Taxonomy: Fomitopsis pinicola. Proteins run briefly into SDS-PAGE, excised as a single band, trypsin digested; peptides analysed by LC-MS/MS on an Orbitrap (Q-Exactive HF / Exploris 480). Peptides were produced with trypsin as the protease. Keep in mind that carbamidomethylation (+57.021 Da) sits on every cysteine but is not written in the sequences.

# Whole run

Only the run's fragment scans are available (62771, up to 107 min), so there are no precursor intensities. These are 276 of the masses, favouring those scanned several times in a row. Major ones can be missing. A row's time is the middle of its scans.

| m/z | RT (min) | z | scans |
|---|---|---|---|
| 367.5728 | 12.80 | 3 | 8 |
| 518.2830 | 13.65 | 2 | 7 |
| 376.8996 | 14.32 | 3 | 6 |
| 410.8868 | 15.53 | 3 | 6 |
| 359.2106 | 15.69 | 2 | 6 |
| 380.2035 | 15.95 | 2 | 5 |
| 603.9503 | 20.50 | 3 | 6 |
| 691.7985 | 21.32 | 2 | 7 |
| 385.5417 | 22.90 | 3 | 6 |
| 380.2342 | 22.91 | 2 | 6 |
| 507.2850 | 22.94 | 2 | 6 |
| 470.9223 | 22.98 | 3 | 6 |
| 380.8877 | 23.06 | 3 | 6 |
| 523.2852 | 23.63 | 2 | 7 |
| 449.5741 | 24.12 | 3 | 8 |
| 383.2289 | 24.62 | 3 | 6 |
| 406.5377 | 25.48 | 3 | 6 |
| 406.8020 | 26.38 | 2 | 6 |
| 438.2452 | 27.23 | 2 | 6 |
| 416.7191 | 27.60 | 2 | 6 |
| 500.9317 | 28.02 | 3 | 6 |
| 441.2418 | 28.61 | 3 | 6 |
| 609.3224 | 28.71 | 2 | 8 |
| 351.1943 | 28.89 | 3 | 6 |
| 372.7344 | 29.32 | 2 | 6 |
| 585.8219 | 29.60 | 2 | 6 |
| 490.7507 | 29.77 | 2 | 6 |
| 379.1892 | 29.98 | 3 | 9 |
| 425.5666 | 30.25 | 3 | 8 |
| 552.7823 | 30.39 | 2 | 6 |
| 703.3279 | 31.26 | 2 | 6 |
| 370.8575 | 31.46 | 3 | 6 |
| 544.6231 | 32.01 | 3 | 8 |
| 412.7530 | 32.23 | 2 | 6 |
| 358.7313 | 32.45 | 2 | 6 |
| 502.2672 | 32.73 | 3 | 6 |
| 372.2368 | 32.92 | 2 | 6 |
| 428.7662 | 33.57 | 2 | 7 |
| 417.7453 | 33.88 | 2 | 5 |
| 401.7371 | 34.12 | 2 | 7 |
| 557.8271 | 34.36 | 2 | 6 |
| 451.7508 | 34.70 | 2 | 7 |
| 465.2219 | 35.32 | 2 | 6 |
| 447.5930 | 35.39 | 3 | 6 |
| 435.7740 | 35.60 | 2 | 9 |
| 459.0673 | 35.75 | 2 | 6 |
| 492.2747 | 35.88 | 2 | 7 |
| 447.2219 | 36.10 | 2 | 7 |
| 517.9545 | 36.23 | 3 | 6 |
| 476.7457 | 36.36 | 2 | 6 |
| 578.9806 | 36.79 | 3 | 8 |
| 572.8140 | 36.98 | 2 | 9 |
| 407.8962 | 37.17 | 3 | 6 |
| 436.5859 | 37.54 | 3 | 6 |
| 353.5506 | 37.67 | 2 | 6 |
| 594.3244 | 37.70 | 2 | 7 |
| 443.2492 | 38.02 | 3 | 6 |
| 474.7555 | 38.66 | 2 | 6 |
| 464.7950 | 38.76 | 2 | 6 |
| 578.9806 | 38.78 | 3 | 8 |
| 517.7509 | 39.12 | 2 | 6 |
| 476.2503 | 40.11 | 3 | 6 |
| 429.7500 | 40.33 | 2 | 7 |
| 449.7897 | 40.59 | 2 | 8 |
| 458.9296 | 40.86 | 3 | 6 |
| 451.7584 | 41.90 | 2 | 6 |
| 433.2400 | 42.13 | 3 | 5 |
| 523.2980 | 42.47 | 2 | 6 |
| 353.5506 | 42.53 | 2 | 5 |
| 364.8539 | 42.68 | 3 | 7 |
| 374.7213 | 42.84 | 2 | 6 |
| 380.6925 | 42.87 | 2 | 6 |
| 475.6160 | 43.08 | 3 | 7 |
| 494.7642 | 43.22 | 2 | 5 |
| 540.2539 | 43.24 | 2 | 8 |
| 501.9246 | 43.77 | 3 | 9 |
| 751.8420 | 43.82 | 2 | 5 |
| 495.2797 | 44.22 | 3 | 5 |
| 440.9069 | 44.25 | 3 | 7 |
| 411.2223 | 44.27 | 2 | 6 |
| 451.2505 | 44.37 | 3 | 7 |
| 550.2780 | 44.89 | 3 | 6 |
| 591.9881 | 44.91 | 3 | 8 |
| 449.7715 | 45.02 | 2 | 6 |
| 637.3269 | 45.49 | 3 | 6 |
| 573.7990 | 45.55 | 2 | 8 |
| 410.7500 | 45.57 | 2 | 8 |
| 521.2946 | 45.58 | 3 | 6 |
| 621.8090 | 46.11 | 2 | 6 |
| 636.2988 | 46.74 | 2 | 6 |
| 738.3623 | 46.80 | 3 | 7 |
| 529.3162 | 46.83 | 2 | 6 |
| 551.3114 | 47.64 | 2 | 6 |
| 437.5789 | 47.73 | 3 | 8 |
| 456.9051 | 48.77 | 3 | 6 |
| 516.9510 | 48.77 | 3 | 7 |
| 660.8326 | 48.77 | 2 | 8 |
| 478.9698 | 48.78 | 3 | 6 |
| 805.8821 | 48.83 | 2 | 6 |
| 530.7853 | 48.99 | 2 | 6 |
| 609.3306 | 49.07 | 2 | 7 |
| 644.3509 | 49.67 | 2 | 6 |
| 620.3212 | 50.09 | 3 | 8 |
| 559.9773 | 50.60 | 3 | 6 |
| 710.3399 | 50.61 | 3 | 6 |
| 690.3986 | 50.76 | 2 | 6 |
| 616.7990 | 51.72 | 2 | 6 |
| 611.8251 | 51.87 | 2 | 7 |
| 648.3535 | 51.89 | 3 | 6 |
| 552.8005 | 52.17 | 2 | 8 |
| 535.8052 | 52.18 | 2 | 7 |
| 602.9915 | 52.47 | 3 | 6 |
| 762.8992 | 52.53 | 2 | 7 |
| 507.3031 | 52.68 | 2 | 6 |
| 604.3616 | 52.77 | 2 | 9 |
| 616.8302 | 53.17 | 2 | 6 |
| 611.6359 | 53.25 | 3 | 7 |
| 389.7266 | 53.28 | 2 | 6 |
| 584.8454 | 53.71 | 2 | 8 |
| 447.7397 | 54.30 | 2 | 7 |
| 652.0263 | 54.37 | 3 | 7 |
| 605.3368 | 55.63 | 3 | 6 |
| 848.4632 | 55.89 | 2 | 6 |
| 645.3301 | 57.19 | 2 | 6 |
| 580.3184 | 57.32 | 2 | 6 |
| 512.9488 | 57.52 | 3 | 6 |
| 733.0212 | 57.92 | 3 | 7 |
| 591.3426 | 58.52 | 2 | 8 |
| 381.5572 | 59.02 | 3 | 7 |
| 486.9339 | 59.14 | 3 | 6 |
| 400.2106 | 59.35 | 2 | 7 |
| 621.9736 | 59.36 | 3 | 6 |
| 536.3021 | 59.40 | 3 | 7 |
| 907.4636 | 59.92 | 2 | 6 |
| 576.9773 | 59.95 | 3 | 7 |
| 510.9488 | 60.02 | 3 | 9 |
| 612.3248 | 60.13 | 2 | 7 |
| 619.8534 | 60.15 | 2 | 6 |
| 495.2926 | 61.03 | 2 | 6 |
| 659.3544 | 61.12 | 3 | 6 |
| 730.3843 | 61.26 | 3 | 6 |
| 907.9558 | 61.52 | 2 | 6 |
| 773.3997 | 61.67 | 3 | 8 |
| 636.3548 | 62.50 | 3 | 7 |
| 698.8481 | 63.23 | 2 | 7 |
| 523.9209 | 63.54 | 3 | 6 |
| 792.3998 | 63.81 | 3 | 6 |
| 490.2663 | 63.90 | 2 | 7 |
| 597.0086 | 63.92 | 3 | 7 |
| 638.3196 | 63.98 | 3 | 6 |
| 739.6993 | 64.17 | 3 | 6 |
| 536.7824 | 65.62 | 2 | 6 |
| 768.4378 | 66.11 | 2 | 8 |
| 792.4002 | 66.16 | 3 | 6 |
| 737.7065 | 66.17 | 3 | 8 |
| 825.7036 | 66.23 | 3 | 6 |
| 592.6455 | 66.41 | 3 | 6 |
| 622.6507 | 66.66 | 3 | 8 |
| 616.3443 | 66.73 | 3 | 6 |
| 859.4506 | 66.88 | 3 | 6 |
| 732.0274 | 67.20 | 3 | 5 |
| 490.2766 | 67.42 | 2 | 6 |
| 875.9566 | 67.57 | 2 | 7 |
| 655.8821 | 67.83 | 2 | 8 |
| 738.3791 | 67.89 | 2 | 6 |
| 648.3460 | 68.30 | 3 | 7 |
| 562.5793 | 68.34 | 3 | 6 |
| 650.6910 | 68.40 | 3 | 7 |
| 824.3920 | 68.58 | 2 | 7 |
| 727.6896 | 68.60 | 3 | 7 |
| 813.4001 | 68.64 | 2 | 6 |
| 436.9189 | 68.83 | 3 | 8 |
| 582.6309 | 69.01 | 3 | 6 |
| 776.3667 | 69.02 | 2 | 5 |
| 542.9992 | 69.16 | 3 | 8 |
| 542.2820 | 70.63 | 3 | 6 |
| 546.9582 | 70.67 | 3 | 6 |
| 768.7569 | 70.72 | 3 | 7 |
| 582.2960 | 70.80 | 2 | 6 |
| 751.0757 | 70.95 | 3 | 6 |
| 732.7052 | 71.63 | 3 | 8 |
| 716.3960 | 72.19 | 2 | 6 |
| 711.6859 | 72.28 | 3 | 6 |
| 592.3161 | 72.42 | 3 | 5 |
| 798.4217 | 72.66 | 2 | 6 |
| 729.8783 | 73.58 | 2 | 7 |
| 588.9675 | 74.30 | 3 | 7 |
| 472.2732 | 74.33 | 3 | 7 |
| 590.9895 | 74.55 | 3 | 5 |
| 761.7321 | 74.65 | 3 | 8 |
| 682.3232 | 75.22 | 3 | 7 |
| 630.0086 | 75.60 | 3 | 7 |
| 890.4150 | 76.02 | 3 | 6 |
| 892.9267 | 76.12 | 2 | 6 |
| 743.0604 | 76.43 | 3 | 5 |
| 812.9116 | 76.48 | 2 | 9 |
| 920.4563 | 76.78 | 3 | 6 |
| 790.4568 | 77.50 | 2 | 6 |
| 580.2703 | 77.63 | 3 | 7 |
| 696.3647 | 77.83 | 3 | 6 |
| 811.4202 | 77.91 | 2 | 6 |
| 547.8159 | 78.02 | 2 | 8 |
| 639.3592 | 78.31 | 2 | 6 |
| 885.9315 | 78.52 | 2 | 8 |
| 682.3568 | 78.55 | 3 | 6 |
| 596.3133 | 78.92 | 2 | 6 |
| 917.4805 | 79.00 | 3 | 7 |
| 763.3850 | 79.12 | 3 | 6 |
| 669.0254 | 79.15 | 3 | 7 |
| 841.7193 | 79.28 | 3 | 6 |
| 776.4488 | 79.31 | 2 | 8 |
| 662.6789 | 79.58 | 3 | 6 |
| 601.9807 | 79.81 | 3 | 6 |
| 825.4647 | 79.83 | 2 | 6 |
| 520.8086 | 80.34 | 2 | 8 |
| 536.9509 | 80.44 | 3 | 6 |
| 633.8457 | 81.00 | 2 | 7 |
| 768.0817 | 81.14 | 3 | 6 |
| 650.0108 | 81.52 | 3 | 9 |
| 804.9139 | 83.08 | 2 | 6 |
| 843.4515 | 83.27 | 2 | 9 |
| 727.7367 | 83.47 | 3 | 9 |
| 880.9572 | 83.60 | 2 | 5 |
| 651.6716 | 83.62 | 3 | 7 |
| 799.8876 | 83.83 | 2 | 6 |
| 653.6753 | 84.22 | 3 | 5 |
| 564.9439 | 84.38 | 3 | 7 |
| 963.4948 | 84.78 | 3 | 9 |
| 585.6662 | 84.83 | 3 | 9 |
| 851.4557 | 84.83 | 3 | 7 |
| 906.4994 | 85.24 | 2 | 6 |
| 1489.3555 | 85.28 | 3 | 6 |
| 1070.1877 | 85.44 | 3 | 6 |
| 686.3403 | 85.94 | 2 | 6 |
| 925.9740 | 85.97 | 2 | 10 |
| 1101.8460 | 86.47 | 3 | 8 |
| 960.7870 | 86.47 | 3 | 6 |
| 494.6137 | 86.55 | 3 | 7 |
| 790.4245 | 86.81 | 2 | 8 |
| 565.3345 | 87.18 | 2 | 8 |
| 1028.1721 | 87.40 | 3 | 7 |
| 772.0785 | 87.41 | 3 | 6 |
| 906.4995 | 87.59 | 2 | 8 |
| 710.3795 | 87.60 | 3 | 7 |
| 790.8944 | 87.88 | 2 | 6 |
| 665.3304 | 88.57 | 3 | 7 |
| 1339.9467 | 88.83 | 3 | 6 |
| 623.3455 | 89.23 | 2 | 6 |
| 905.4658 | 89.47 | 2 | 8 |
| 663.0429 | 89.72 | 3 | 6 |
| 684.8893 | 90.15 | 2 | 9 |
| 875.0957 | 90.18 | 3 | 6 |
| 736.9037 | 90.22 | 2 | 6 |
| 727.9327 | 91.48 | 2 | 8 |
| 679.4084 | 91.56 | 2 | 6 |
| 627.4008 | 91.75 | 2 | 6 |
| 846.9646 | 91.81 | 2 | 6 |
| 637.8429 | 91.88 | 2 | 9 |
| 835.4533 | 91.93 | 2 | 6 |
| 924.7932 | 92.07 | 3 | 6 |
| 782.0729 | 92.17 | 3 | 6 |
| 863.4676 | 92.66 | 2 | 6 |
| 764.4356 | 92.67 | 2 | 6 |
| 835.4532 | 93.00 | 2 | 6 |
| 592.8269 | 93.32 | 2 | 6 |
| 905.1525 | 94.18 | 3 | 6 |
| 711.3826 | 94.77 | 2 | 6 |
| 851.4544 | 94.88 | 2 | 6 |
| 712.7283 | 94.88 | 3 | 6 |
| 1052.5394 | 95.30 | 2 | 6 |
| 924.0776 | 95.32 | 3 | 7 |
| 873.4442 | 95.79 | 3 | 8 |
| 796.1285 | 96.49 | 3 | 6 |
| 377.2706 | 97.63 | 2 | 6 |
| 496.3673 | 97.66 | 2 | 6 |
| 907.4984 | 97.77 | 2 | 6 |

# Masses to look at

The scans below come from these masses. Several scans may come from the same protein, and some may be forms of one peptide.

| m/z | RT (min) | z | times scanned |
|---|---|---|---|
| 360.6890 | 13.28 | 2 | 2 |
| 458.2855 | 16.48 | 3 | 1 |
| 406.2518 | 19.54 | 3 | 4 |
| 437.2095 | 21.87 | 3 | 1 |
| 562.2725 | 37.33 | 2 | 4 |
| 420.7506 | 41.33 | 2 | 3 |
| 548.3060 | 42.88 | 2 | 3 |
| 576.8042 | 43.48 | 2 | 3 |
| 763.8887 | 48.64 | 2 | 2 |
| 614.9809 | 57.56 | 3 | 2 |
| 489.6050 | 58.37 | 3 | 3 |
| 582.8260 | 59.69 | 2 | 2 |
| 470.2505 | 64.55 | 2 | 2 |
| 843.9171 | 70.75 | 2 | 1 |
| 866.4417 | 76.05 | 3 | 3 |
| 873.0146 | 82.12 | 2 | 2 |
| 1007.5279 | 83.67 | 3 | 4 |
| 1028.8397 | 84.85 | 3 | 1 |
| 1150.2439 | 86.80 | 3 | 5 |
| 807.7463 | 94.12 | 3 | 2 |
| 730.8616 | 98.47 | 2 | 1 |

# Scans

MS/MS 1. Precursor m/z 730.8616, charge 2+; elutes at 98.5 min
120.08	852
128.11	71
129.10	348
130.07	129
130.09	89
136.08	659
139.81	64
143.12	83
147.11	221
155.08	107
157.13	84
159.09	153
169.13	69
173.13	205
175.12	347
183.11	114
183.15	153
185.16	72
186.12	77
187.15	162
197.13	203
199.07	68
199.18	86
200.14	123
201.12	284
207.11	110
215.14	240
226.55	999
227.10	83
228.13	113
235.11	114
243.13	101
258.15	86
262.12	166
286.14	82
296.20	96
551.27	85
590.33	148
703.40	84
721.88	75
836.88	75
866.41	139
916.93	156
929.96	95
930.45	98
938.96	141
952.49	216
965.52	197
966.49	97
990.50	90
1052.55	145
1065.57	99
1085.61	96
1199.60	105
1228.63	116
What it could be: {"FNFSDFLSSIQR": "99%"}
Source protein: Acetyl-CoA synthetase-like protein (FOMPIDRAFT_1144338, S8EBM3, Fomitopsis schrenkii)
Interpreted peaks:
120.08	852	imm F
128.11	71	unknown
129.10	348	unknown
130.07	129	unknown
130.09	89	unknown
136.08	659	unknown
139.81	64	unknown
143.12	83	unknown
147.11	221	unknown
155.08	107	unknown
157.13	84	unknown
159.09	153	unknown
169.13	69	unknown
173.13	205	unknown
175.12	347	y1
183.11	114	unknown
183.15	153	unknown
185.16	72	unknown
186.12	77	unknown
187.15	162	unknown
197.13	203	unknown
199.07	68	unknown
199.18	86	unknown
200.14	123	unknown
201.12	284	unknown
207.11	110	unknown
215.14	240	unknown
226.55	999	unknown
227.10	83	unknown
228.13	113	unknown
235.11	114	unknown
243.13	101	unknown
258.15	86	unknown
262.12	166	b2
286.14	82	unknown
296.20	96	unknown
551.27	85	unknown
590.33	148	y5
703.40	84	y6
721.88	75	unknown
836.88	75	unknown
866.41	139	unknown
916.93	156	unknown
929.96	95	unknown
930.45	98	unknown
938.96	141	unknown
952.49	216	unknown
965.52	197	y8
966.49	97	unknown
990.50	90	unknown
1052.55	145	y9
1065.57	99	unknown
1085.61	96	unknown
1199.60	105	y10
1228.63	116	unknown

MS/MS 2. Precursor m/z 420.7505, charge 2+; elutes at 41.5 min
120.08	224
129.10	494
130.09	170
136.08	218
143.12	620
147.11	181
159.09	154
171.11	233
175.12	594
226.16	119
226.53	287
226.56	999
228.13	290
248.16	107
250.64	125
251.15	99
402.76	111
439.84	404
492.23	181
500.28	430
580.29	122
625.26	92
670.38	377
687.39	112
What it could be: {"AVGLPLDR": "60%"}
Source protein: Acetyl-CoA synthetase-like protein (FOMPIDRAFT_1144338, S8EBM3, Fomitopsis schrenkii), if the peptide is right
Interpreted peaks:
120.08	224	unknown
129.10	494	unknown
130.09	170	unknown
136.08	218	unknown
143.12	620	a2
147.11	181	unknown
159.09	154	unknown
171.11	233	b2
175.12	594	y1
226.16	119	unknown
226.53	287	unknown
226.56	999	unknown
228.13	290	b3
248.16	107	unknown
250.64	125	y4(2+)
251.15	99	unknown
402.76	111	unknown
439.84	404	unknown
492.23	181	unknown
500.28	430	y4
580.29	122	unknown
625.26	92	unknown
670.38	377	y6
687.39	112	unknown

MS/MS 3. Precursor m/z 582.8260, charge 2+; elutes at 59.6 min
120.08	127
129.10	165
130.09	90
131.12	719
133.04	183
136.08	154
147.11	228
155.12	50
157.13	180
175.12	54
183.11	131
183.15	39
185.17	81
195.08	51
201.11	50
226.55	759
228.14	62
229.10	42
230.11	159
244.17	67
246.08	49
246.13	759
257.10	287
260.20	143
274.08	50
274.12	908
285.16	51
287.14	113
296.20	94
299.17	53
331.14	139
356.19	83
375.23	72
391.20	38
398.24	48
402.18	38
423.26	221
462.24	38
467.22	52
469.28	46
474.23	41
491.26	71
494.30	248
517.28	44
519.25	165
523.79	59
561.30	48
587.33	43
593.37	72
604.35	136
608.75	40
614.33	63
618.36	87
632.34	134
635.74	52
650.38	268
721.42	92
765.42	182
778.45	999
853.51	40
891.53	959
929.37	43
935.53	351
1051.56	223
What it could be: {"ICLGAGVAYIK": "99%"}
Source protein: Uncharacterized protein (FOMPIDRAFT_1026592, S8DQ12, Fomitopsis schrenkii)
Interpreted peaks:
120.08	127	unknown
129.10	165	y1-H2O
130.09	90	y1-NH3
131.12	719	unknown
133.04	183	imm C(cam)
136.08	154	imm Y
147.11	228	y1
155.12	50	unknown
157.13	180	unknown
175.12	54	unknown
183.11	131	unknown
183.15	39	unknown
185.17	81	unknown
195.08	51	unknown
201.11	50	unknown
226.55	759	unknown
228.14	62	internal-AGV
229.10	42	unknown
230.11	159	unknown
244.17	67	unknown
246.08	49	unknown
246.13	759	a2
257.10	287	unknown
260.20	143	y2
274.08	50	unknown
274.12	908	b2
285.16	51	internal-GAGV
287.14	113	unknown
296.20	94	unknown
299.17	53	internal-LGAG
331.14	139	internal-CLG
356.19	83	unknown
375.23	72	unknown
391.20	38	internal-GVAY
398.24	48	unknown
402.18	38	internal-CLGA
423.26	221	y3
462.24	38	unknown
467.22	52	unknown
469.28	46	unknown
474.23	41	unknown
491.26	71	unknown
494.30	248	y4
517.28	44	unknown
519.25	165	unknown
523.79	59	unknown
561.30	48	unknown
587.33	43	unknown
593.37	72	y5
604.35	136	unknown
608.75	40	unknown
614.33	63	unknown
618.36	87	unknown
632.34	134	unknown
635.74	52	unknown
650.38	268	y6
721.42	92	y7
765.42	182	unknown
778.45	999	y8
853.51	40	unknown
891.53	959	y9
929.37	43	unknown
935.53	351	unknown
1051.56	223	y10

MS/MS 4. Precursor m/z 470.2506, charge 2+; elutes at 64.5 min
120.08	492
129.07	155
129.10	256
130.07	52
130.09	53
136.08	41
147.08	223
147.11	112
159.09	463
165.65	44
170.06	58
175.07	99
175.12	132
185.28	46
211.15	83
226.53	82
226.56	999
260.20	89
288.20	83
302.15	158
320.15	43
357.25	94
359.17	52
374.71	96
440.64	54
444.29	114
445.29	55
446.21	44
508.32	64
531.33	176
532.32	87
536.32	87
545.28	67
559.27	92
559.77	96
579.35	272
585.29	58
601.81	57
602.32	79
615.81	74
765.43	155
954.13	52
What it could be: {"SSWATFLK": "99%"}
Source protein: Oxysterol-binding protein (FOMPIDRAFT_1026138, S8DM82, Fomitopsis schrenkii)
Interpreted peaks:
120.08	492	imm F
129.07	155	unknown
129.10	256	y1-H2O
130.07	52	unknown
130.09	53	y1-NH3
136.08	41	unknown
147.08	223	a2
147.11	112	y1
159.09	463	imm W
165.65	44	unknown
170.06	58	unknown
175.07	99	b2
175.12	132	unknown
185.28	46	unknown
211.15	83	unknown
226.53	82	unknown
226.56	999	unknown
260.20	89	y2
288.20	83	unknown
302.15	158	unknown
320.15	43	unknown
357.25	94	unknown
359.17	52	internal-WAT
374.71	96	y6-NH3(2+)
440.64	54	unknown
444.29	114	unknown
445.29	55	unknown
446.21	44	internal-SWAT
508.32	64	unknown
531.33	176	unknown
532.32	87	unknown
536.32	87	unknown
545.28	67	unknown
559.27	92	unknown
559.77	96	unknown
579.35	272	y5
585.29	58	unknown
601.81	57	unknown
602.32	79	unknown
615.81	74	unknown
765.43	155	y6
954.13	52	unknown

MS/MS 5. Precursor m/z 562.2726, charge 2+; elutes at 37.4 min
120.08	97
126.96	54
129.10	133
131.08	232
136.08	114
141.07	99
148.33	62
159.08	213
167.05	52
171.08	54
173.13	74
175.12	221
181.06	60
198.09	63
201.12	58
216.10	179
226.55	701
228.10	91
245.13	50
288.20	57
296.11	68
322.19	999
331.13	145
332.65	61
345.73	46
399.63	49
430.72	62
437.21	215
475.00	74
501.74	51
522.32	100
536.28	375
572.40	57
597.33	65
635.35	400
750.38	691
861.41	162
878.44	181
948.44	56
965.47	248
What it could be: {"GTSQDVVDFR": "99%"}
Source protein: a variant or close relative of Uncharacterized protein (FOMPIDRAFT_1026592, S8DQ12, Fomitopsis schrenkii)
Interpreted peaks:
120.08	97	imm F
126.96	54	unknown
129.10	133	unknown
131.08	232	a2
136.08	114	unknown
141.07	99	b2-H2O
148.33	62	unknown
159.08	213	b2
167.05	52	unknown
171.08	54	unknown
173.13	74	unknown
175.12	221	y1
181.06	60	unknown
198.09	63	internal-SQ-H2O
201.12	58	unknown
216.10	179	internal-SQ
226.55	701	unknown
228.10	91	b3-H2O
245.13	50	unknown
288.20	57	unknown
296.11	68	unknown
322.19	999	y2
331.13	145	internal-SQD
332.65	61	unknown
345.73	46	unknown
399.63	49	unknown
430.72	62	y7-H2O(2+)
437.21	215	y3
475.00	74	unknown
501.74	51	unknown
522.32	100	unknown
536.28	375	y4
572.40	57	unknown
597.33	65	unknown
635.35	400	y5
750.38	691	y6
861.41	162	y7-NH3
878.44	181	y7
948.44	56	y8-NH3
965.47	248	y8

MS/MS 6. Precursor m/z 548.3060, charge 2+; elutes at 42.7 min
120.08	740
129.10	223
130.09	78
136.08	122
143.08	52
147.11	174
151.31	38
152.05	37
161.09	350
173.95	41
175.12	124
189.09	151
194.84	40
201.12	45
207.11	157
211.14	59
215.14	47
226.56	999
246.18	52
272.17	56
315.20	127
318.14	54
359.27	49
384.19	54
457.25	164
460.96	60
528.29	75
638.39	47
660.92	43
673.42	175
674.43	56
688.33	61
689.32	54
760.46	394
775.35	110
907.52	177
What it could be: {"TSFSGGSIIVK": "99%"}
Source protein: Oxysterol-binding protein (FOMPIDRAFT_1026138, S8DM82, Fomitopsis schrenkii)
Interpreted peaks:
120.08	740	imm F
129.10	223	y1-H2O
130.09	78	y1-NH3
136.08	122	unknown
143.08	52	unknown
147.11	174	y1
151.31	38	unknown
152.05	37	unknown
161.09	350	a2
173.95	41	unknown
175.12	124	unknown
189.09	151	b2
194.84	40	unknown
201.12	45	internal-SI
207.11	157	unknown
211.14	59	unknown
215.14	47	unknown
226.56	999	unknown
246.18	52	y2
272.17	56	unknown
315.20	127	unknown
318.14	54	b3-H2O
359.27	49	y3
384.19	54	unknown
457.25	164	unknown
460.96	60	unknown
528.29	75	unknown
638.39	47	unknown
660.92	43	unknown
673.42	175	y7
674.43	56	unknown
688.33	61	unknown
689.32	54	unknown
760.46	394	y8
775.35	110	unknown
907.52	177	y9

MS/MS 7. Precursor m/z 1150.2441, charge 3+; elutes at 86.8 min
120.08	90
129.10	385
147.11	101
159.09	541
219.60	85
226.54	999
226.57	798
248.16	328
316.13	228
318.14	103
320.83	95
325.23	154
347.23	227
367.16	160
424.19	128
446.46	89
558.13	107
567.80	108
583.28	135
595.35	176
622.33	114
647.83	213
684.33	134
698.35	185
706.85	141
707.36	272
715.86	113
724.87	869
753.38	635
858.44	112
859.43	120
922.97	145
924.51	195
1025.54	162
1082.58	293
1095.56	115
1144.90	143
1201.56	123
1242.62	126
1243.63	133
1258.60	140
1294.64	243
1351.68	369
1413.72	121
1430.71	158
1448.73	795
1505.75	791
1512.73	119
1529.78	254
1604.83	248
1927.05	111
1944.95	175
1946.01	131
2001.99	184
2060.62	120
What it could be: {"FTSPVKPGDALETSVWEVGPGPN[Deamidated]GTTEVTFVTK": "95%"}
Source protein: Uncharacterized protein (FOMPIDRAFT_1026592, S8DQ12, Fomitopsis schrenkii)
Interpreted peaks:
120.08	90	imm F
129.10	385	y1-H2O
147.11	101	y1
159.09	541	imm W
219.60	85	unknown
226.54	999	unknown
226.57	798	unknown
248.16	328	y2
316.13	228	internal-WE
318.14	103	b3-H2O
320.83	95	unknown
325.23	154	internal-PVK
347.23	227	y3
367.16	160	internal-PGPN[Deamidated]
424.19	128	internal-PGPN[Deamidated]G
446.46	89	unknown
558.13	107	unknown
567.80	108	unknown
583.28	135	unknown
595.35	176	y5
622.33	114	unknown
647.83	213	y12(2+)
684.33	134	unknown
698.35	185	unknown
706.85	141	b14-H2O(2+)
707.36	272	b14-NH3(2+)
715.86	113	b14(2+)
724.87	869	y14(2+)
753.38	635	y15(2+)
858.44	112	b16(2+)
859.43	120	unknown
922.97	145	b17(2+)
924.51	195	y8
1025.54	162	y9
1082.58	293	y10
1095.56	115	unknown
1144.90	143	unknown
1201.56	123	unknown
1242.62	126	b12
1243.63	133	b12 isotope
1258.60	140	unknown
1294.64	243	y12
1351.68	369	y13
1413.72	121	b14-NH3
1430.71	158	b14
1448.73	795	y14
1505.75	791	y15
1512.73	119	b15-NH3
1529.78	254	b15
1604.83	248	y16
1927.05	111	unknown
1944.95	175	unknown
1946.01	131	unknown
2001.99	184	y19-NH3
2060.62	120	unknown

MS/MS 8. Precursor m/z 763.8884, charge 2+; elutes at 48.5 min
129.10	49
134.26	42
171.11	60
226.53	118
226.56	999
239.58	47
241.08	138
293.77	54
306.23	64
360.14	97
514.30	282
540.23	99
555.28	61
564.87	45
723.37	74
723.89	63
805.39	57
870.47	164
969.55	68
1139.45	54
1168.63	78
What it could be: {"[Acetyl]-SETPTVGEAVPAAQK": "90%"}
Source protein: Oxysterol-binding protein (FOMPIDRAFT_1026138, S8DM82, Fomitopsis schrenkii)
Interpreted peaks:
129.10	49	y1-H2O
134.26	42	unknown
171.11	60	unknown
226.53	118	unknown
226.56	999	unknown
239.58	47	unknown
241.08	138	b2-H2O
293.77	54	unknown
306.23	64	unknown
360.14	97	b3
514.30	282	y5
540.23	99	b5-H2O
555.28	61	internal-PTVGEA
564.87	45	unknown
723.37	74	unknown
723.89	63	unknown
805.39	57	unknown
870.47	164	y9
969.55	68	y10
1139.45	54	unknown
1168.63	78	unknown

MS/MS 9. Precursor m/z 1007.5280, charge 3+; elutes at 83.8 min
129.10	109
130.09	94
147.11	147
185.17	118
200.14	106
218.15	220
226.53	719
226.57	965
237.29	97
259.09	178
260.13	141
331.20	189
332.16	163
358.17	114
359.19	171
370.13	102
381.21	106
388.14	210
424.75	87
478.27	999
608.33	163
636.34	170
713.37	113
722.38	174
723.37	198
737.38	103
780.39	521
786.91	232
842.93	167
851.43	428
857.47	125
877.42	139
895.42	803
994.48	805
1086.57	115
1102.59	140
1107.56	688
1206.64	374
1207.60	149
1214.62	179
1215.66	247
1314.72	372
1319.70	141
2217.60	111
What it could be: {"TTGVTENKTGLLVEEEIVLVDGSGTPYAK": "99%"}
Source protein: Uncharacterized protein (FOMPIDRAFT_1026592, S8DQ12, Fomitopsis schrenkii)
Interpreted peaks:
129.10	109	y1-H2O
130.09	94	y1-NH3
147.11	147	y1
185.17	118	unknown
200.14	106	y2-H2O
218.15	220	y2
226.53	719	unknown
226.57	965	unknown
237.29	97	unknown
259.09	178	internal-EE
260.13	141	b3
331.20	189	a4
332.16	163	unknown
358.17	114	unknown
359.19	171	b4
370.13	102	internal-EEE-H2O
381.21	106	y3
388.14	210	internal-EEE
424.75	87	unknown
478.27	999	y4
608.33	163	b12(2+)
636.34	170	y6
713.37	113	b14-H2O(2+)
722.38	174	b14(2+)
723.37	198	y7
737.38	103	unknown
780.39	521	y8
786.91	232	b15(2+)
842.93	167	unknown
851.43	428	b16(2+)
857.47	125	unknown
877.42	139	y9-H2O
895.42	803	y9
994.48	805	y10
1086.57	115	y21-H2O(2+)
1102.59	140	b11
1107.56	688	y11
1206.64	374	y12
1207.60	149	unknown
1214.62	179	unknown
1215.66	247	b12
1314.72	372	b13
1319.70	141	y13
2217.60	111	unknown

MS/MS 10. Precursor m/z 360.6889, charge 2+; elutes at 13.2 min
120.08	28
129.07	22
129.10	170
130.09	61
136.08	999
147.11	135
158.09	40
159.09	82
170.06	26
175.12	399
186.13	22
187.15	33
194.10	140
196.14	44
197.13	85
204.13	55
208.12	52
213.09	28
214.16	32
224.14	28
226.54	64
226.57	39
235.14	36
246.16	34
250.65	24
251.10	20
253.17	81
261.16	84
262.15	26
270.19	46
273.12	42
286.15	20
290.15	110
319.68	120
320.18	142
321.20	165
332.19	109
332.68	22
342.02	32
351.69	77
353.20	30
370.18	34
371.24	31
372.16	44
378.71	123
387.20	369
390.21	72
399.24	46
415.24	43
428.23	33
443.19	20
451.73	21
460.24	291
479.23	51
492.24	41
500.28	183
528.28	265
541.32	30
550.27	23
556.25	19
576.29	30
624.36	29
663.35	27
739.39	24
What it could be: {"QLM[Oxidation]AGGK": "90%"}
Source protein: Uncharacterized protein (FOMPIDRAFT_1026592, S8DQ12, Fomitopsis schrenkii)
Interpreted peaks:
120.08	28	unknown
129.07	22	unknown
129.10	170	y1-H2O
130.09	61	y1-NH3
136.08	999	unknown
147.11	135	y1
158.09	40	unknown
159.09	82	unknown
170.06	26	unknown
175.12	399	unknown
186.13	22	y2-H2O
187.15	33	unknown
194.10	140	unknown
196.14	44	unknown
197.13	85	unknown
204.13	55	y2
208.12	52	unknown
213.09	28	unknown
214.16	32	a2
224.14	28	b2-H2O
226.54	64	unknown
226.57	39	unknown
235.14	36	unknown
246.16	34	unknown
250.65	24	unknown
251.10	20	unknown
253.17	81	unknown
261.16	84	y3
262.15	26	unknown
270.19	46	unknown
273.12	42	unknown
286.15	20	unknown
290.15	110	unknown
319.68	120	unknown
320.18	142	unknown
321.20	165	unknown
332.19	109	y4
332.68	22	unknown
342.02	32	unknown
351.69	77	prec-H2O(2+)
353.20	30	unknown
370.18	34	unknown
371.24	31	unknown
372.16	44	b3-NH3
378.71	123	unknown
387.20	369	unknown
390.21	72	unknown
399.24	46	unknown
415.24	43	unknown
428.23	33	unknown
443.19	20	b4-NH3
451.73	21	unknown
460.24	291	unknown
479.23	51	y5
492.24	41	unknown
500.28	183	unknown
528.28	265	unknown
541.32	30	unknown
550.27	23	unknown
556.25	19	b6-H2O
576.29	30	unknown
624.36	29	unknown
663.35	27	unknown
739.39	24	unknown

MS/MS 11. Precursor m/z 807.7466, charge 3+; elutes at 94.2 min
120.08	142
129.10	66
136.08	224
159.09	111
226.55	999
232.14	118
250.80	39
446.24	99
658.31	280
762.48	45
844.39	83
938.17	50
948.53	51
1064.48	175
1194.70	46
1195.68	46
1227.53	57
What it could be: {"KPLNPVLGEVFYGYWPDVDGR": "90%"}
Source protein: Oxysterol-binding protein (FOMPIDRAFT_1026138, S8DM82, Fomitopsis schrenkii)
Interpreted peaks:
120.08	142	imm F
129.10	66	unknown
136.08	224	imm Y
159.09	111	imm W
226.55	999	unknown
232.14	118	y2
250.80	39	unknown
446.24	99	y4
658.31	280	y6
762.48	45	b7
844.39	83	y7
938.17	50	unknown
948.53	51	b9
1064.48	175	y9
1194.70	46	b11
1195.68	46	unknown
1227.53	57	y10

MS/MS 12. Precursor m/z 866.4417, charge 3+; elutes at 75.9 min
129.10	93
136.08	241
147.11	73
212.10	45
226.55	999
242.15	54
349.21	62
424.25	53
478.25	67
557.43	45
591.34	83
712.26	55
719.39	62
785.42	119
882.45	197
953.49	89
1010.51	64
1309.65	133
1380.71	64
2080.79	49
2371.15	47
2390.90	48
What it could be: {"LGATVTGANPAYTAGELQYQLETTK": "99%"}
Source protein: Acetyl-CoA synthetase-like protein (FOMPIDRAFT_1144338, S8EBM3, Fomitopsis schrenkii)
Interpreted peaks:
129.10	93	y1-H2O
136.08	241	imm Y
147.11	73	y1
212.10	45	internal-NP
226.55	999	unknown
242.15	54	b3
349.21	62	y3
424.25	53	b5-H2O
478.25	67	y4
557.43	45	unknown
591.34	83	y5
712.26	55	unknown
719.39	62	y6
785.42	119	b9
882.45	197	b10
953.49	89	b11
1010.51	64	y8
1309.65	133	y11
1380.71	64	y12
2080.79	49	unknown
2371.15	47	unknown
2390.90	48	unknown

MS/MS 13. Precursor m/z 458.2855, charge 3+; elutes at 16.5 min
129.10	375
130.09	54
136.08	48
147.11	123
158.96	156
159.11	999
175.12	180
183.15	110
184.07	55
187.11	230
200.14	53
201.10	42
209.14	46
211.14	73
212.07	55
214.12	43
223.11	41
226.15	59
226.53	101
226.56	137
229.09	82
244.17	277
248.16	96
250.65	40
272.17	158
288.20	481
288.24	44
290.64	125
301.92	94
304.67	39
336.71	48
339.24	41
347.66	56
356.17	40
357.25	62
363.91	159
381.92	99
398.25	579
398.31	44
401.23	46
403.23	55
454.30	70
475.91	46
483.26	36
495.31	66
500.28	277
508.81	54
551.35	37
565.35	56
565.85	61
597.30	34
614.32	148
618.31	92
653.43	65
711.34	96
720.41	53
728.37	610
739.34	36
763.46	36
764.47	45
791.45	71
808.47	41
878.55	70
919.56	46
What it could be: {"RIAGPPQAKPIPK": "99%"}
Source protein: Uncharacterized protein (FOMPIDRAFT_1026592, S8DQ12, Fomitopsis schrenkii)
Interpreted peaks:
129.10	375	y1-H2O
130.09	54	y1-NH3
136.08	48	unknown
147.11	123	y1
158.96	156	unknown
159.11	999	unknown
175.12	180	unknown
183.15	110	unknown
184.07	55	unknown
187.11	230	unknown
200.14	53	unknown
201.10	42	unknown
209.14	46	unknown
211.14	73	unknown
212.07	55	unknown
214.12	43	unknown
223.11	41	unknown
226.15	59	y2-H2O
226.53	101	unknown
226.56	137	unknown
229.09	82	unknown
244.17	277	y2
248.16	96	b5(2+)
250.65	40	unknown
272.17	158	unknown
288.20	481	unknown
288.24	44	unknown
290.64	125	unknown
301.92	94	unknown
304.67	39	unknown
336.71	48	unknown
339.24	41	y3-H2O
347.66	56	unknown
356.17	40	unknown
357.25	62	y3
363.91	159	unknown
381.92	99	unknown
398.25	579	b4
398.31	44	unknown
401.23	46	unknown
403.23	55	unknown
454.30	70	y4
475.91	46	unknown
483.26	36	unknown
495.31	66	b5
500.28	277	unknown
508.81	54	b10(2+)
551.35	37	unknown
565.35	56	b11(2+)
565.85	61	b11(2+) isotope
597.30	34	unknown
614.32	148	unknown
618.31	92	unknown
653.43	65	y6
711.34	96	unknown
720.41	53	b7
728.37	610	unknown
739.34	36	unknown
763.46	36	a8
764.47	45	y7-NH3
791.45	71	b8
808.47	41	unknown
878.55	70	y8
919.56	46	b9
Probable second peptide in the scan: SVNNPDLR (2+, m/z 457.74): 175.12: y1, 187.11: b2, 288.20: y2, 403.23: y3, 500.28: y4, 614.32: y5, 728.37: y6

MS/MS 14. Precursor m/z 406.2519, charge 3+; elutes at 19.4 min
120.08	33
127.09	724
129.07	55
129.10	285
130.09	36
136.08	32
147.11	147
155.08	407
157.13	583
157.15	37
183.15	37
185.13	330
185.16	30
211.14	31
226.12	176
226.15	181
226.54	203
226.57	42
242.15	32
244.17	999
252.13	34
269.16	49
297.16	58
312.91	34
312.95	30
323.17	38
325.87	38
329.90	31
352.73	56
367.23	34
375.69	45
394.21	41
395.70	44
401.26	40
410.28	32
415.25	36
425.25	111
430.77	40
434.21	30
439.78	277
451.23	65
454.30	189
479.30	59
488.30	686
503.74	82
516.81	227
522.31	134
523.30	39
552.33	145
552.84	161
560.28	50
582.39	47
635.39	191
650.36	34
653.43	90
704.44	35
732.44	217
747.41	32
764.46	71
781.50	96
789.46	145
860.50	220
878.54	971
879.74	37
Relative to scan 13, this peptide measures about 156.10 Da lighter. Shared peaks include scan 13's y1, y2, y4, y6 and y8. Shifted by that mass: scan 13's b4 to 242.15 (b3 here).
What it could be: {"IAGPPQAKPIPK": "99%"}
Source protein: Uncharacterized protein (FOMPIDRAFT_1026592, S8DQ12, Fomitopsis schrenkii)
Interpreted peaks:
120.08	33	unknown
127.09	724	internal-GP-CO
129.07	55	internal-AG
129.10	285	y1-H2O
130.09	36	y1-NH3
136.08	32	unknown
147.11	147	y1
155.08	407	internal-GP
157.13	583	a2
157.15	37	unknown
183.15	37	internal-PI-CO
185.13	330	b2
185.16	30	unknown
211.14	31	internal-PI
226.12	176	internal-PQ
226.15	181	y2-H2O
226.54	203	unknown
226.57	42	unknown
242.15	32	b3
244.17	999	y2
252.13	34	internal-GPP
269.16	49	unknown
297.16	58	internal-PQA
312.91	34	unknown
312.95	30	unknown
323.17	38	internal-PPQ
325.87	38	y9(3+)
329.90	31	unknown
352.73	56	unknown
367.23	34	unknown
375.69	45	unknown
394.21	41	internal-PPQA
395.70	44	unknown
401.26	40	unknown
410.28	32	internal-AKPI
415.25	36	unknown
425.25	111	internal-PQAK
430.77	40	unknown
434.21	30	unknown
439.78	277	y8(2+)
451.23	65	unknown
454.30	189	y4
479.30	59	unknown
488.30	686	y9(2+)
503.74	82	unknown
516.81	227	y10(2+)
522.31	134	internal-PPQAK
523.30	39	unknown
552.33	145	y11(2+)
552.84	161	y11(2+) isotope
560.28	50	unknown
582.39	47	y5
635.39	191	internal-PQAKPI
650.36	34	unknown
653.43	90	y6
704.44	35	unknown
732.44	217	unknown
747.41	32	unknown
764.46	71	y7-NH3
781.50	96	y7
789.46	145	unknown
860.50	220	b9
878.54	971	y8
879.74	37	unknown

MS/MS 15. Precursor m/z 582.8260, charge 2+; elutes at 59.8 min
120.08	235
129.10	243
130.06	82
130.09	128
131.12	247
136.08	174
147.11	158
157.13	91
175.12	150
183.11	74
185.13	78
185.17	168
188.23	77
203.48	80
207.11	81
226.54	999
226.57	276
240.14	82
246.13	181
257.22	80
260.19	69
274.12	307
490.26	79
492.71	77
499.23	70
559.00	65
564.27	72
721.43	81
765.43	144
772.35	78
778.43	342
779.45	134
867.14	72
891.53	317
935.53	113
Same precursor as scan 3 and at about the same time. Recurring here: scan 3's b2, y1, y2, y7 and y9.
What it could be: {"ICLGAGVAYIK": "99%"}
Source protein: Uncharacterized protein (FOMPIDRAFT_1026592, S8DQ12, Fomitopsis schrenkii)
Interpreted peaks:
120.08	235	unknown
129.10	243	y1-H2O
130.06	82	unknown
130.09	128	y1-NH3
131.12	247	unknown
136.08	174	imm Y
147.11	158	y1
157.13	91	unknown
175.12	150	unknown
183.11	74	unknown
185.13	78	unknown
185.17	168	unknown
188.23	77	unknown
203.48	80	unknown
207.11	81	unknown
226.54	999	unknown
226.57	276	unknown
240.14	82	unknown
246.13	181	a2
257.22	80	unknown
260.19	69	y2
274.12	307	b2
490.26	79	unknown
492.71	77	unknown
499.23	70	unknown
559.00	65	unknown
564.27	72	unknown
721.43	81	y7
765.43	144	unknown
772.35	78	unknown
778.43	342	unknown
779.45	134	unknown
867.14	72	unknown
891.53	317	y9
935.53	113	unknown

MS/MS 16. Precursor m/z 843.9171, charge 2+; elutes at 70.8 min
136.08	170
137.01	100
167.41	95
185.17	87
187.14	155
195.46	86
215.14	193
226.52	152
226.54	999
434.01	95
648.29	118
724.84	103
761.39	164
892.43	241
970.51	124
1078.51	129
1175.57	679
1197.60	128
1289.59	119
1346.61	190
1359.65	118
What it could be: {"VLQGNPWMIEDATGR": "99%"}
Source protein: Acetyl-CoA synthetase-like protein (FOMPIDRAFT_1144338, S8EBM3, Fomitopsis schrenkii)
Interpreted peaks:
136.08	170	unknown
137.01	100	unknown
167.41	95	unknown
185.17	87	a2
187.14	155	unknown
195.46	86	unknown
215.14	193	unknown
226.52	152	unknown
226.54	999	unknown
434.01	95	unknown
648.29	118	y6
724.84	103	unknown
761.39	164	y7
892.43	241	y8
970.51	124	unknown
1078.51	129	y9
1175.57	679	y10
1197.60	128	unknown
1289.59	119	y11
1346.61	190	y12
1359.65	118	unknown

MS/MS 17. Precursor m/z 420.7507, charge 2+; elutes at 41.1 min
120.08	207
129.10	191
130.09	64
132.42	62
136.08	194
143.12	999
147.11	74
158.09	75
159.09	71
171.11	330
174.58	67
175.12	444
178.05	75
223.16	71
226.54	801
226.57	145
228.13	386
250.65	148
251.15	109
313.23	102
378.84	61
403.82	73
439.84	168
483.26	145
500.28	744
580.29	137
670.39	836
What it could be: {"AVGLPLDR": "55%"}
Source protein: Acetyl-CoA synthetase-like protein (FOMPIDRAFT_1144338, S8EBM3, Fomitopsis schrenkii), if the peptide is right
Interpreted peaks:
120.08	207	unknown
129.10	191	unknown
130.09	64	unknown
132.42	62	unknown
136.08	194	unknown
143.12	999	a2
147.11	74	unknown
158.09	75	y1-NH3
159.09	71	unknown
171.11	330	b2
174.58	67	unknown
175.12	444	y1
178.05	75	unknown
223.16	71	unknown
226.54	801	unknown
226.57	145	unknown
228.13	386	b3
250.65	148	y4(2+)
251.15	109	unknown
313.23	102	unknown
378.84	61	unknown
403.82	73	unknown
439.84	168	unknown
483.26	145	y4-NH3
500.28	744	y4
580.29	137	unknown
670.39	836	y6

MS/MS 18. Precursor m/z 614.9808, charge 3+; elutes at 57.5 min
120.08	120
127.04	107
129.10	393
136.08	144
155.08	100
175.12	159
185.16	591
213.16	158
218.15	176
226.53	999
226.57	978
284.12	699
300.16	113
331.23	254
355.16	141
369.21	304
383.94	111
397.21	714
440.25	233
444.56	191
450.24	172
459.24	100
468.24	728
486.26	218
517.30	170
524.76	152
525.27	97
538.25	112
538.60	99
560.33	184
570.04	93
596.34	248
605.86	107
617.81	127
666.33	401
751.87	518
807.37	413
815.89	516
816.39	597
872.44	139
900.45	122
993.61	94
What it could be: {"VLQGNPWMIEDATGRR": "99%"}
Source protein: Acetyl-CoA synthetase-like protein (FOMPIDRAFT_1144338, S8EBM3, Fomitopsis schrenkii)
Interpreted peaks:
120.08	120	unknown
127.04	107	unknown
129.10	393	unknown
136.08	144	unknown
155.08	100	unknown
175.12	159	y1
185.16	591	a2
213.16	158	b2
218.15	176	unknown
226.53	999	unknown
226.57	978	unknown
284.12	699	unknown
300.16	113	unknown
331.23	254	unknown
355.16	141	unknown
369.21	304	unknown
383.94	111	unknown
397.21	714	unknown
440.25	233	unknown
444.56	191	unknown
450.24	172	y8-H2O(2+)
459.24	100	y8(2+)
468.24	728	unknown
486.26	218	unknown
517.30	170	unknown
524.76	152	y9(2+)
525.27	97	unknown
538.25	112	unknown
538.60	99	unknown
560.33	184	y5
570.04	93	unknown
596.34	248	unknown
605.86	107	unknown
617.81	127	y10(2+)
666.33	401	y11(2+)
751.87	518	y13(2+)
807.37	413	y14-NH3(2+)
815.89	516	y14(2+)
816.39	597	y14(2+) isotope
872.44	139	y15(2+)
900.45	122	y8-NH3
993.61	94	unknown

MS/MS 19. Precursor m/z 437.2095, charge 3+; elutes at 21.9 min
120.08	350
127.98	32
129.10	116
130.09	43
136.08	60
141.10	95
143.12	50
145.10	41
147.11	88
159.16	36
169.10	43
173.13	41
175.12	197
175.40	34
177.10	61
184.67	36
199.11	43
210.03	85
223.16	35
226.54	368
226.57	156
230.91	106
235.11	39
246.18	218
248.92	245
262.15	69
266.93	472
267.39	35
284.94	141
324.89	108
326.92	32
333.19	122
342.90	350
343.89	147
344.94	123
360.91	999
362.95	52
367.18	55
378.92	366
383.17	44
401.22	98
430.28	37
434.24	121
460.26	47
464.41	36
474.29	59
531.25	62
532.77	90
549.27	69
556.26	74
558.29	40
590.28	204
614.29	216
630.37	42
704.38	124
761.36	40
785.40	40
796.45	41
What it could be: {"GIRDGDFDTASR": "99%"}
Source protein: Oxysterol-binding protein (FOMPIDRAFT_1026138, S8DM82, Fomitopsis schrenkii)
Interpreted peaks:
120.08	350	imm F
127.98	32	unknown
129.10	116	unknown
130.09	43	unknown
136.08	60	unknown
141.10	95	unknown
143.12	50	a2
145.10	41	unknown
147.11	88	unknown
159.16	36	unknown
169.10	43	unknown
173.13	41	unknown
175.12	197	y1
175.40	34	unknown
177.10	61	unknown
184.67	36	unknown
199.11	43	unknown
210.03	85	unknown
223.16	35	unknown
226.54	368	unknown
226.57	156	unknown
230.91	106	unknown
235.11	39	unknown
246.18	218	unknown
248.92	245	unknown
262.15	69	y2
266.93	472	unknown
267.39	35	unknown
284.94	141	unknown
324.89	108	unknown
326.92	32	unknown
333.19	122	y3
342.90	350	unknown
343.89	147	unknown
344.94	123	unknown
360.91	999	unknown
362.95	52	unknown
367.18	55	unknown
378.92	366	unknown
383.17	44	unknown
401.22	98	unknown
430.28	37	unknown
434.24	121	y4
460.26	47	unknown
464.41	36	unknown
474.29	59	unknown
531.25	62	y5-H2O
532.77	90	unknown
549.27	69	y5
556.26	74	unknown
558.29	40	unknown
590.28	204	unknown
614.29	216	b6
630.37	42	unknown
704.38	124	unknown
761.36	40	b7
785.40	40	unknown
796.45	41	unknown

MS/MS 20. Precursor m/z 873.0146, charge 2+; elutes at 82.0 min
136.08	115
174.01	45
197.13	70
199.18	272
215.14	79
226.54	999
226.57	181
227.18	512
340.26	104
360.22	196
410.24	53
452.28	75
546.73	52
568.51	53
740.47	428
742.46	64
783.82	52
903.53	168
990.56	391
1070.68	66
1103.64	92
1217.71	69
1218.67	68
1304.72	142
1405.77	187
What it could be: {"LLITSNLSYPVAIAAAK": "99%"}
Source protein: Acetyl-CoA synthetase-like protein (FOMPIDRAFT_1144338, S8EBM3, Fomitopsis schrenkii)
Interpreted peaks:
136.08	115	imm Y
174.01	45	unknown
197.13	70	internal-PV
199.18	272	a2
215.14	79	internal-IT
226.54	999	unknown
226.57	181	unknown
227.18	512	b2
340.26	104	b3
360.22	196	y4
410.24	53	unknown
452.28	75	internal-PVAIA
546.73	52	unknown
568.51	53	unknown
740.47	428	y8
742.46	64	unknown
783.82	52	unknown
903.53	168	y9
990.56	391	y10
1070.68	66	unknown
1103.64	92	y11
1217.71	69	unknown
1218.67	68	unknown
1304.72	142	y13
1405.77	187	y14

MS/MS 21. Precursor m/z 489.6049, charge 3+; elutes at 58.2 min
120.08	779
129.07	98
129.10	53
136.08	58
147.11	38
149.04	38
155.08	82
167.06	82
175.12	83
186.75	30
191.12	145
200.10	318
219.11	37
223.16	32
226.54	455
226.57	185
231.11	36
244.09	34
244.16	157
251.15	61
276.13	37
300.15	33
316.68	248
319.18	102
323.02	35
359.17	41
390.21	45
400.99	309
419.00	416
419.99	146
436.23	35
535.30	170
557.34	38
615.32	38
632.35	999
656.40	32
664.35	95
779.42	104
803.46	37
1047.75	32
What it could be: {"HLAGGVEFVEAIPK": "99%"}
Source protein: Acetyl-CoA synthetase-like protein (FOMPIDRAFT_1144338, S8EBM3, Fomitopsis schrenkii)
Interpreted peaks:
120.08	779	imm F
129.07	98	unknown
129.10	53	y1-H2O
136.08	58	unknown
147.11	38	y1
149.04	38	unknown
155.08	82	unknown
167.06	82	unknown
175.12	83	unknown
186.75	30	unknown
191.12	145	unknown
200.10	318	unknown
219.11	37	unknown
223.16	32	a2
226.54	455	unknown
226.57	185	unknown
231.11	36	unknown
244.09	34	unknown
244.16	157	y2
251.15	61	b2
276.13	37	unknown
300.15	33	internal-VEA
316.68	248	unknown
319.18	102	unknown
323.02	35	unknown
359.17	41	unknown
390.21	45	unknown
400.99	309	unknown
419.00	416	unknown
419.99	146	unknown
436.23	35	b5
535.30	170	b6
557.34	38	y5
615.32	38	unknown
632.35	999	unknown
656.40	32	y6
664.35	95	b7
779.42	104	unknown
803.46	37	y7
1047.75	32	unknown

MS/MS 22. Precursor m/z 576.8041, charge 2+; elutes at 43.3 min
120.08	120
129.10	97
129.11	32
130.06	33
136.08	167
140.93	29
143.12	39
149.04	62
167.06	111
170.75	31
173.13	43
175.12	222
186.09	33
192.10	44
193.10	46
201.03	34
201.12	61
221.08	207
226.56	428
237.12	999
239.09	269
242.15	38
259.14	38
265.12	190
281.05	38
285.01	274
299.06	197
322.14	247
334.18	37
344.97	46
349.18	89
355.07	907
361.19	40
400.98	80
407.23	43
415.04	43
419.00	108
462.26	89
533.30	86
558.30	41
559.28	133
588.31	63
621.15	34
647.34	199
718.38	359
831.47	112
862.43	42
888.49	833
What it could be: {"TYGLANAISSR": "99%"}
Source protein: Acetyl-CoA synthetase-like protein (FOMPIDRAFT_1144338, S8EBM3, Fomitopsis schrenkii)
Interpreted peaks:
120.08	120	unknown
129.10	97	unknown
129.11	32	imm R
130.06	33	unknown
136.08	167	imm Y
140.93	29	unknown
143.12	39	unknown
149.04	62	unknown
167.06	111	unknown
170.75	31	unknown
173.13	43	internal-IS-CO
175.12	222	y1
186.09	33	internal-AN
192.10	44	unknown
193.10	46	unknown
201.03	34	unknown
201.12	61	internal-IS
221.08	207	unknown
226.56	428	unknown
237.12	999	a2
239.09	269	unknown
242.15	38	internal-GLA
259.14	38	unknown
265.12	190	b2
281.05	38	unknown
285.01	274	unknown
299.06	197	unknown
322.14	247	b3
334.18	37	internal-YGL
344.97	46	unknown
349.18	89	y3
355.07	907	unknown
361.19	40	unknown
400.98	80	unknown
407.23	43	y8-H2O(2+)
415.04	43	unknown
419.00	108	unknown
462.26	89	y4
533.30	86	y5
558.30	41	unknown
559.28	133	unknown
588.31	63	unknown
621.15	34	unknown
647.34	199	y6
718.38	359	y7
831.47	112	y8
862.43	42	unknown
888.49	833	y9

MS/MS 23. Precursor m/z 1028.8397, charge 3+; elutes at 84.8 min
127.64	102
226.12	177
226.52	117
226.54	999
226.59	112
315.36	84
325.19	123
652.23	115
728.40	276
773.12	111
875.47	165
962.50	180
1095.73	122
What it could be: {"ILPQVCVGQGYGMTETSTTVSFPQIDQK": "60%"}
Source protein: Acetyl-CoA synthetase-like protein (FOMPIDRAFT_1144338, S8EBM3, Fomitopsis schrenkii), if the peptide is right
Interpreted peaks:
127.64	102	unknown
226.12	177	unknown
226.52	117	unknown
226.54	999	unknown
226.59	112	unknown
315.36	84	unknown
325.19	123	internal-PQV
652.23	115	unknown
728.40	276	y6
773.12	111	unknown
875.47	165	y7
962.50	180	y8
1095.73	122	unknown

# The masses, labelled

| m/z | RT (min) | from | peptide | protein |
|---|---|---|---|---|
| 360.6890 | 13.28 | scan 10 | QLM[Oxidation]AGGK | Uncharacterized protein (S8DQ12) |
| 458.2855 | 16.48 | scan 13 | RIAGPPQAKPIPK | Uncharacterized protein (S8DQ12) |
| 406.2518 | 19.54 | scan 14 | IAGPPQAKPIPK | Uncharacterized protein (S8DQ12) |
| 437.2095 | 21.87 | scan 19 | GIRDGDFDTASR | Oxysterol-binding protein (S8DM82) |
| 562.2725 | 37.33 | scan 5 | GTSQDVVDFR | a variant or close relative of Uncharacterized protein (S8DQ12) |
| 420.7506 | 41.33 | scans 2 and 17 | AVGLPLDR (uncertain) | Acetyl-CoA synthetase-like protein (S8EBM3), if the peptide is right |
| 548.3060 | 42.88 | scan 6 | TSFSGGSIIVK | Oxysterol-binding protein (S8DM82) |
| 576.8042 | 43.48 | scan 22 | TYGLANAISSR | Acetyl-CoA synthetase-like protein (S8EBM3) |
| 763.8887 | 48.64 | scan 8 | [Acetyl]-SETPTVGEAVPAAQK | Oxysterol-binding protein (S8DM82) |
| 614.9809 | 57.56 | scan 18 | VLQGNPWMIEDATGRR | Acetyl-CoA synthetase-like protein (S8EBM3) |
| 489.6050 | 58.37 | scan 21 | HLAGGVEFVEAIPK | Acetyl-CoA synthetase-like protein (S8EBM3) |
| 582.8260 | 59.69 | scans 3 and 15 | ICLGAGVAYIK | Uncharacterized protein (S8DQ12) |
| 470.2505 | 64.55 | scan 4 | SSWATFLK | Oxysterol-binding protein (S8DM82) |
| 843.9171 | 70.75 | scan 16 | VLQGNPWMIEDATGR | Acetyl-CoA synthetase-like protein (S8EBM3) |
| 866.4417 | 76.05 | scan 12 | LGATVTGANPAYTAGELQYQLETTK | Acetyl-CoA synthetase-like protein (S8EBM3) |
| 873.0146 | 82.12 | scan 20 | LLITSNLSYPVAIAAAK | Acetyl-CoA synthetase-like protein (S8EBM3) |
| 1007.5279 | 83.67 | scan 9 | TTGVTENKTGLLVEEEIVLVDGSGTPYAK | Uncharacterized protein (S8DQ12) |
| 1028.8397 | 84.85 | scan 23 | ILPQVCVGQGYGMTETSTTVSFPQIDQK (uncertain) | Acetyl-CoA synthetase-like protein (S8EBM3), if the peptide is right |
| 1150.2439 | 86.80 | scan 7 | FTSPVKPGDALETSVWEVGPGPN[Deamidated]GTTEVTFVTK | Uncharacterized protein (S8DQ12) |
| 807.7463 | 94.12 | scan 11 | KPLNPVLGEVFYGYWPDVDGR | Oxysterol-binding protein (S8DM82) |
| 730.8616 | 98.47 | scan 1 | FNFSDFLSSIQR | Acetyl-CoA synthetase-like protein (S8EBM3) |

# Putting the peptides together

- Scans 1, 12, 16, 18, 20, 21 and 22: 7 peptides of Acetyl-CoA synthetase-like protein (FOMPIDRAFT_1144338, S8EBM3, Fomitopsis schrenkii). These scans cover residues 37-52, 62-72, 101-125, 128-144, 282-293 and 536-549 of its 581 residues. Scans 2, 17 and 23 may belong here too.
- Scans 3, 5, 7, 9, 10, 13, 14 and 15: 7 peptides of Uncharacterized protein (FOMPIDRAFT_1026592, S8DQ12, Fomitopsis schrenkii) or of its close relatives.
- Scans 4, 6, 8, 11 and 19: 5 peptides of Oxysterol-binding protein (FOMPIDRAFT_1026138, S8DM82, Fomitopsis schrenkii). These scans cover residues 2-24, 102-122, 160-170 and 307-318 of its 381 residues.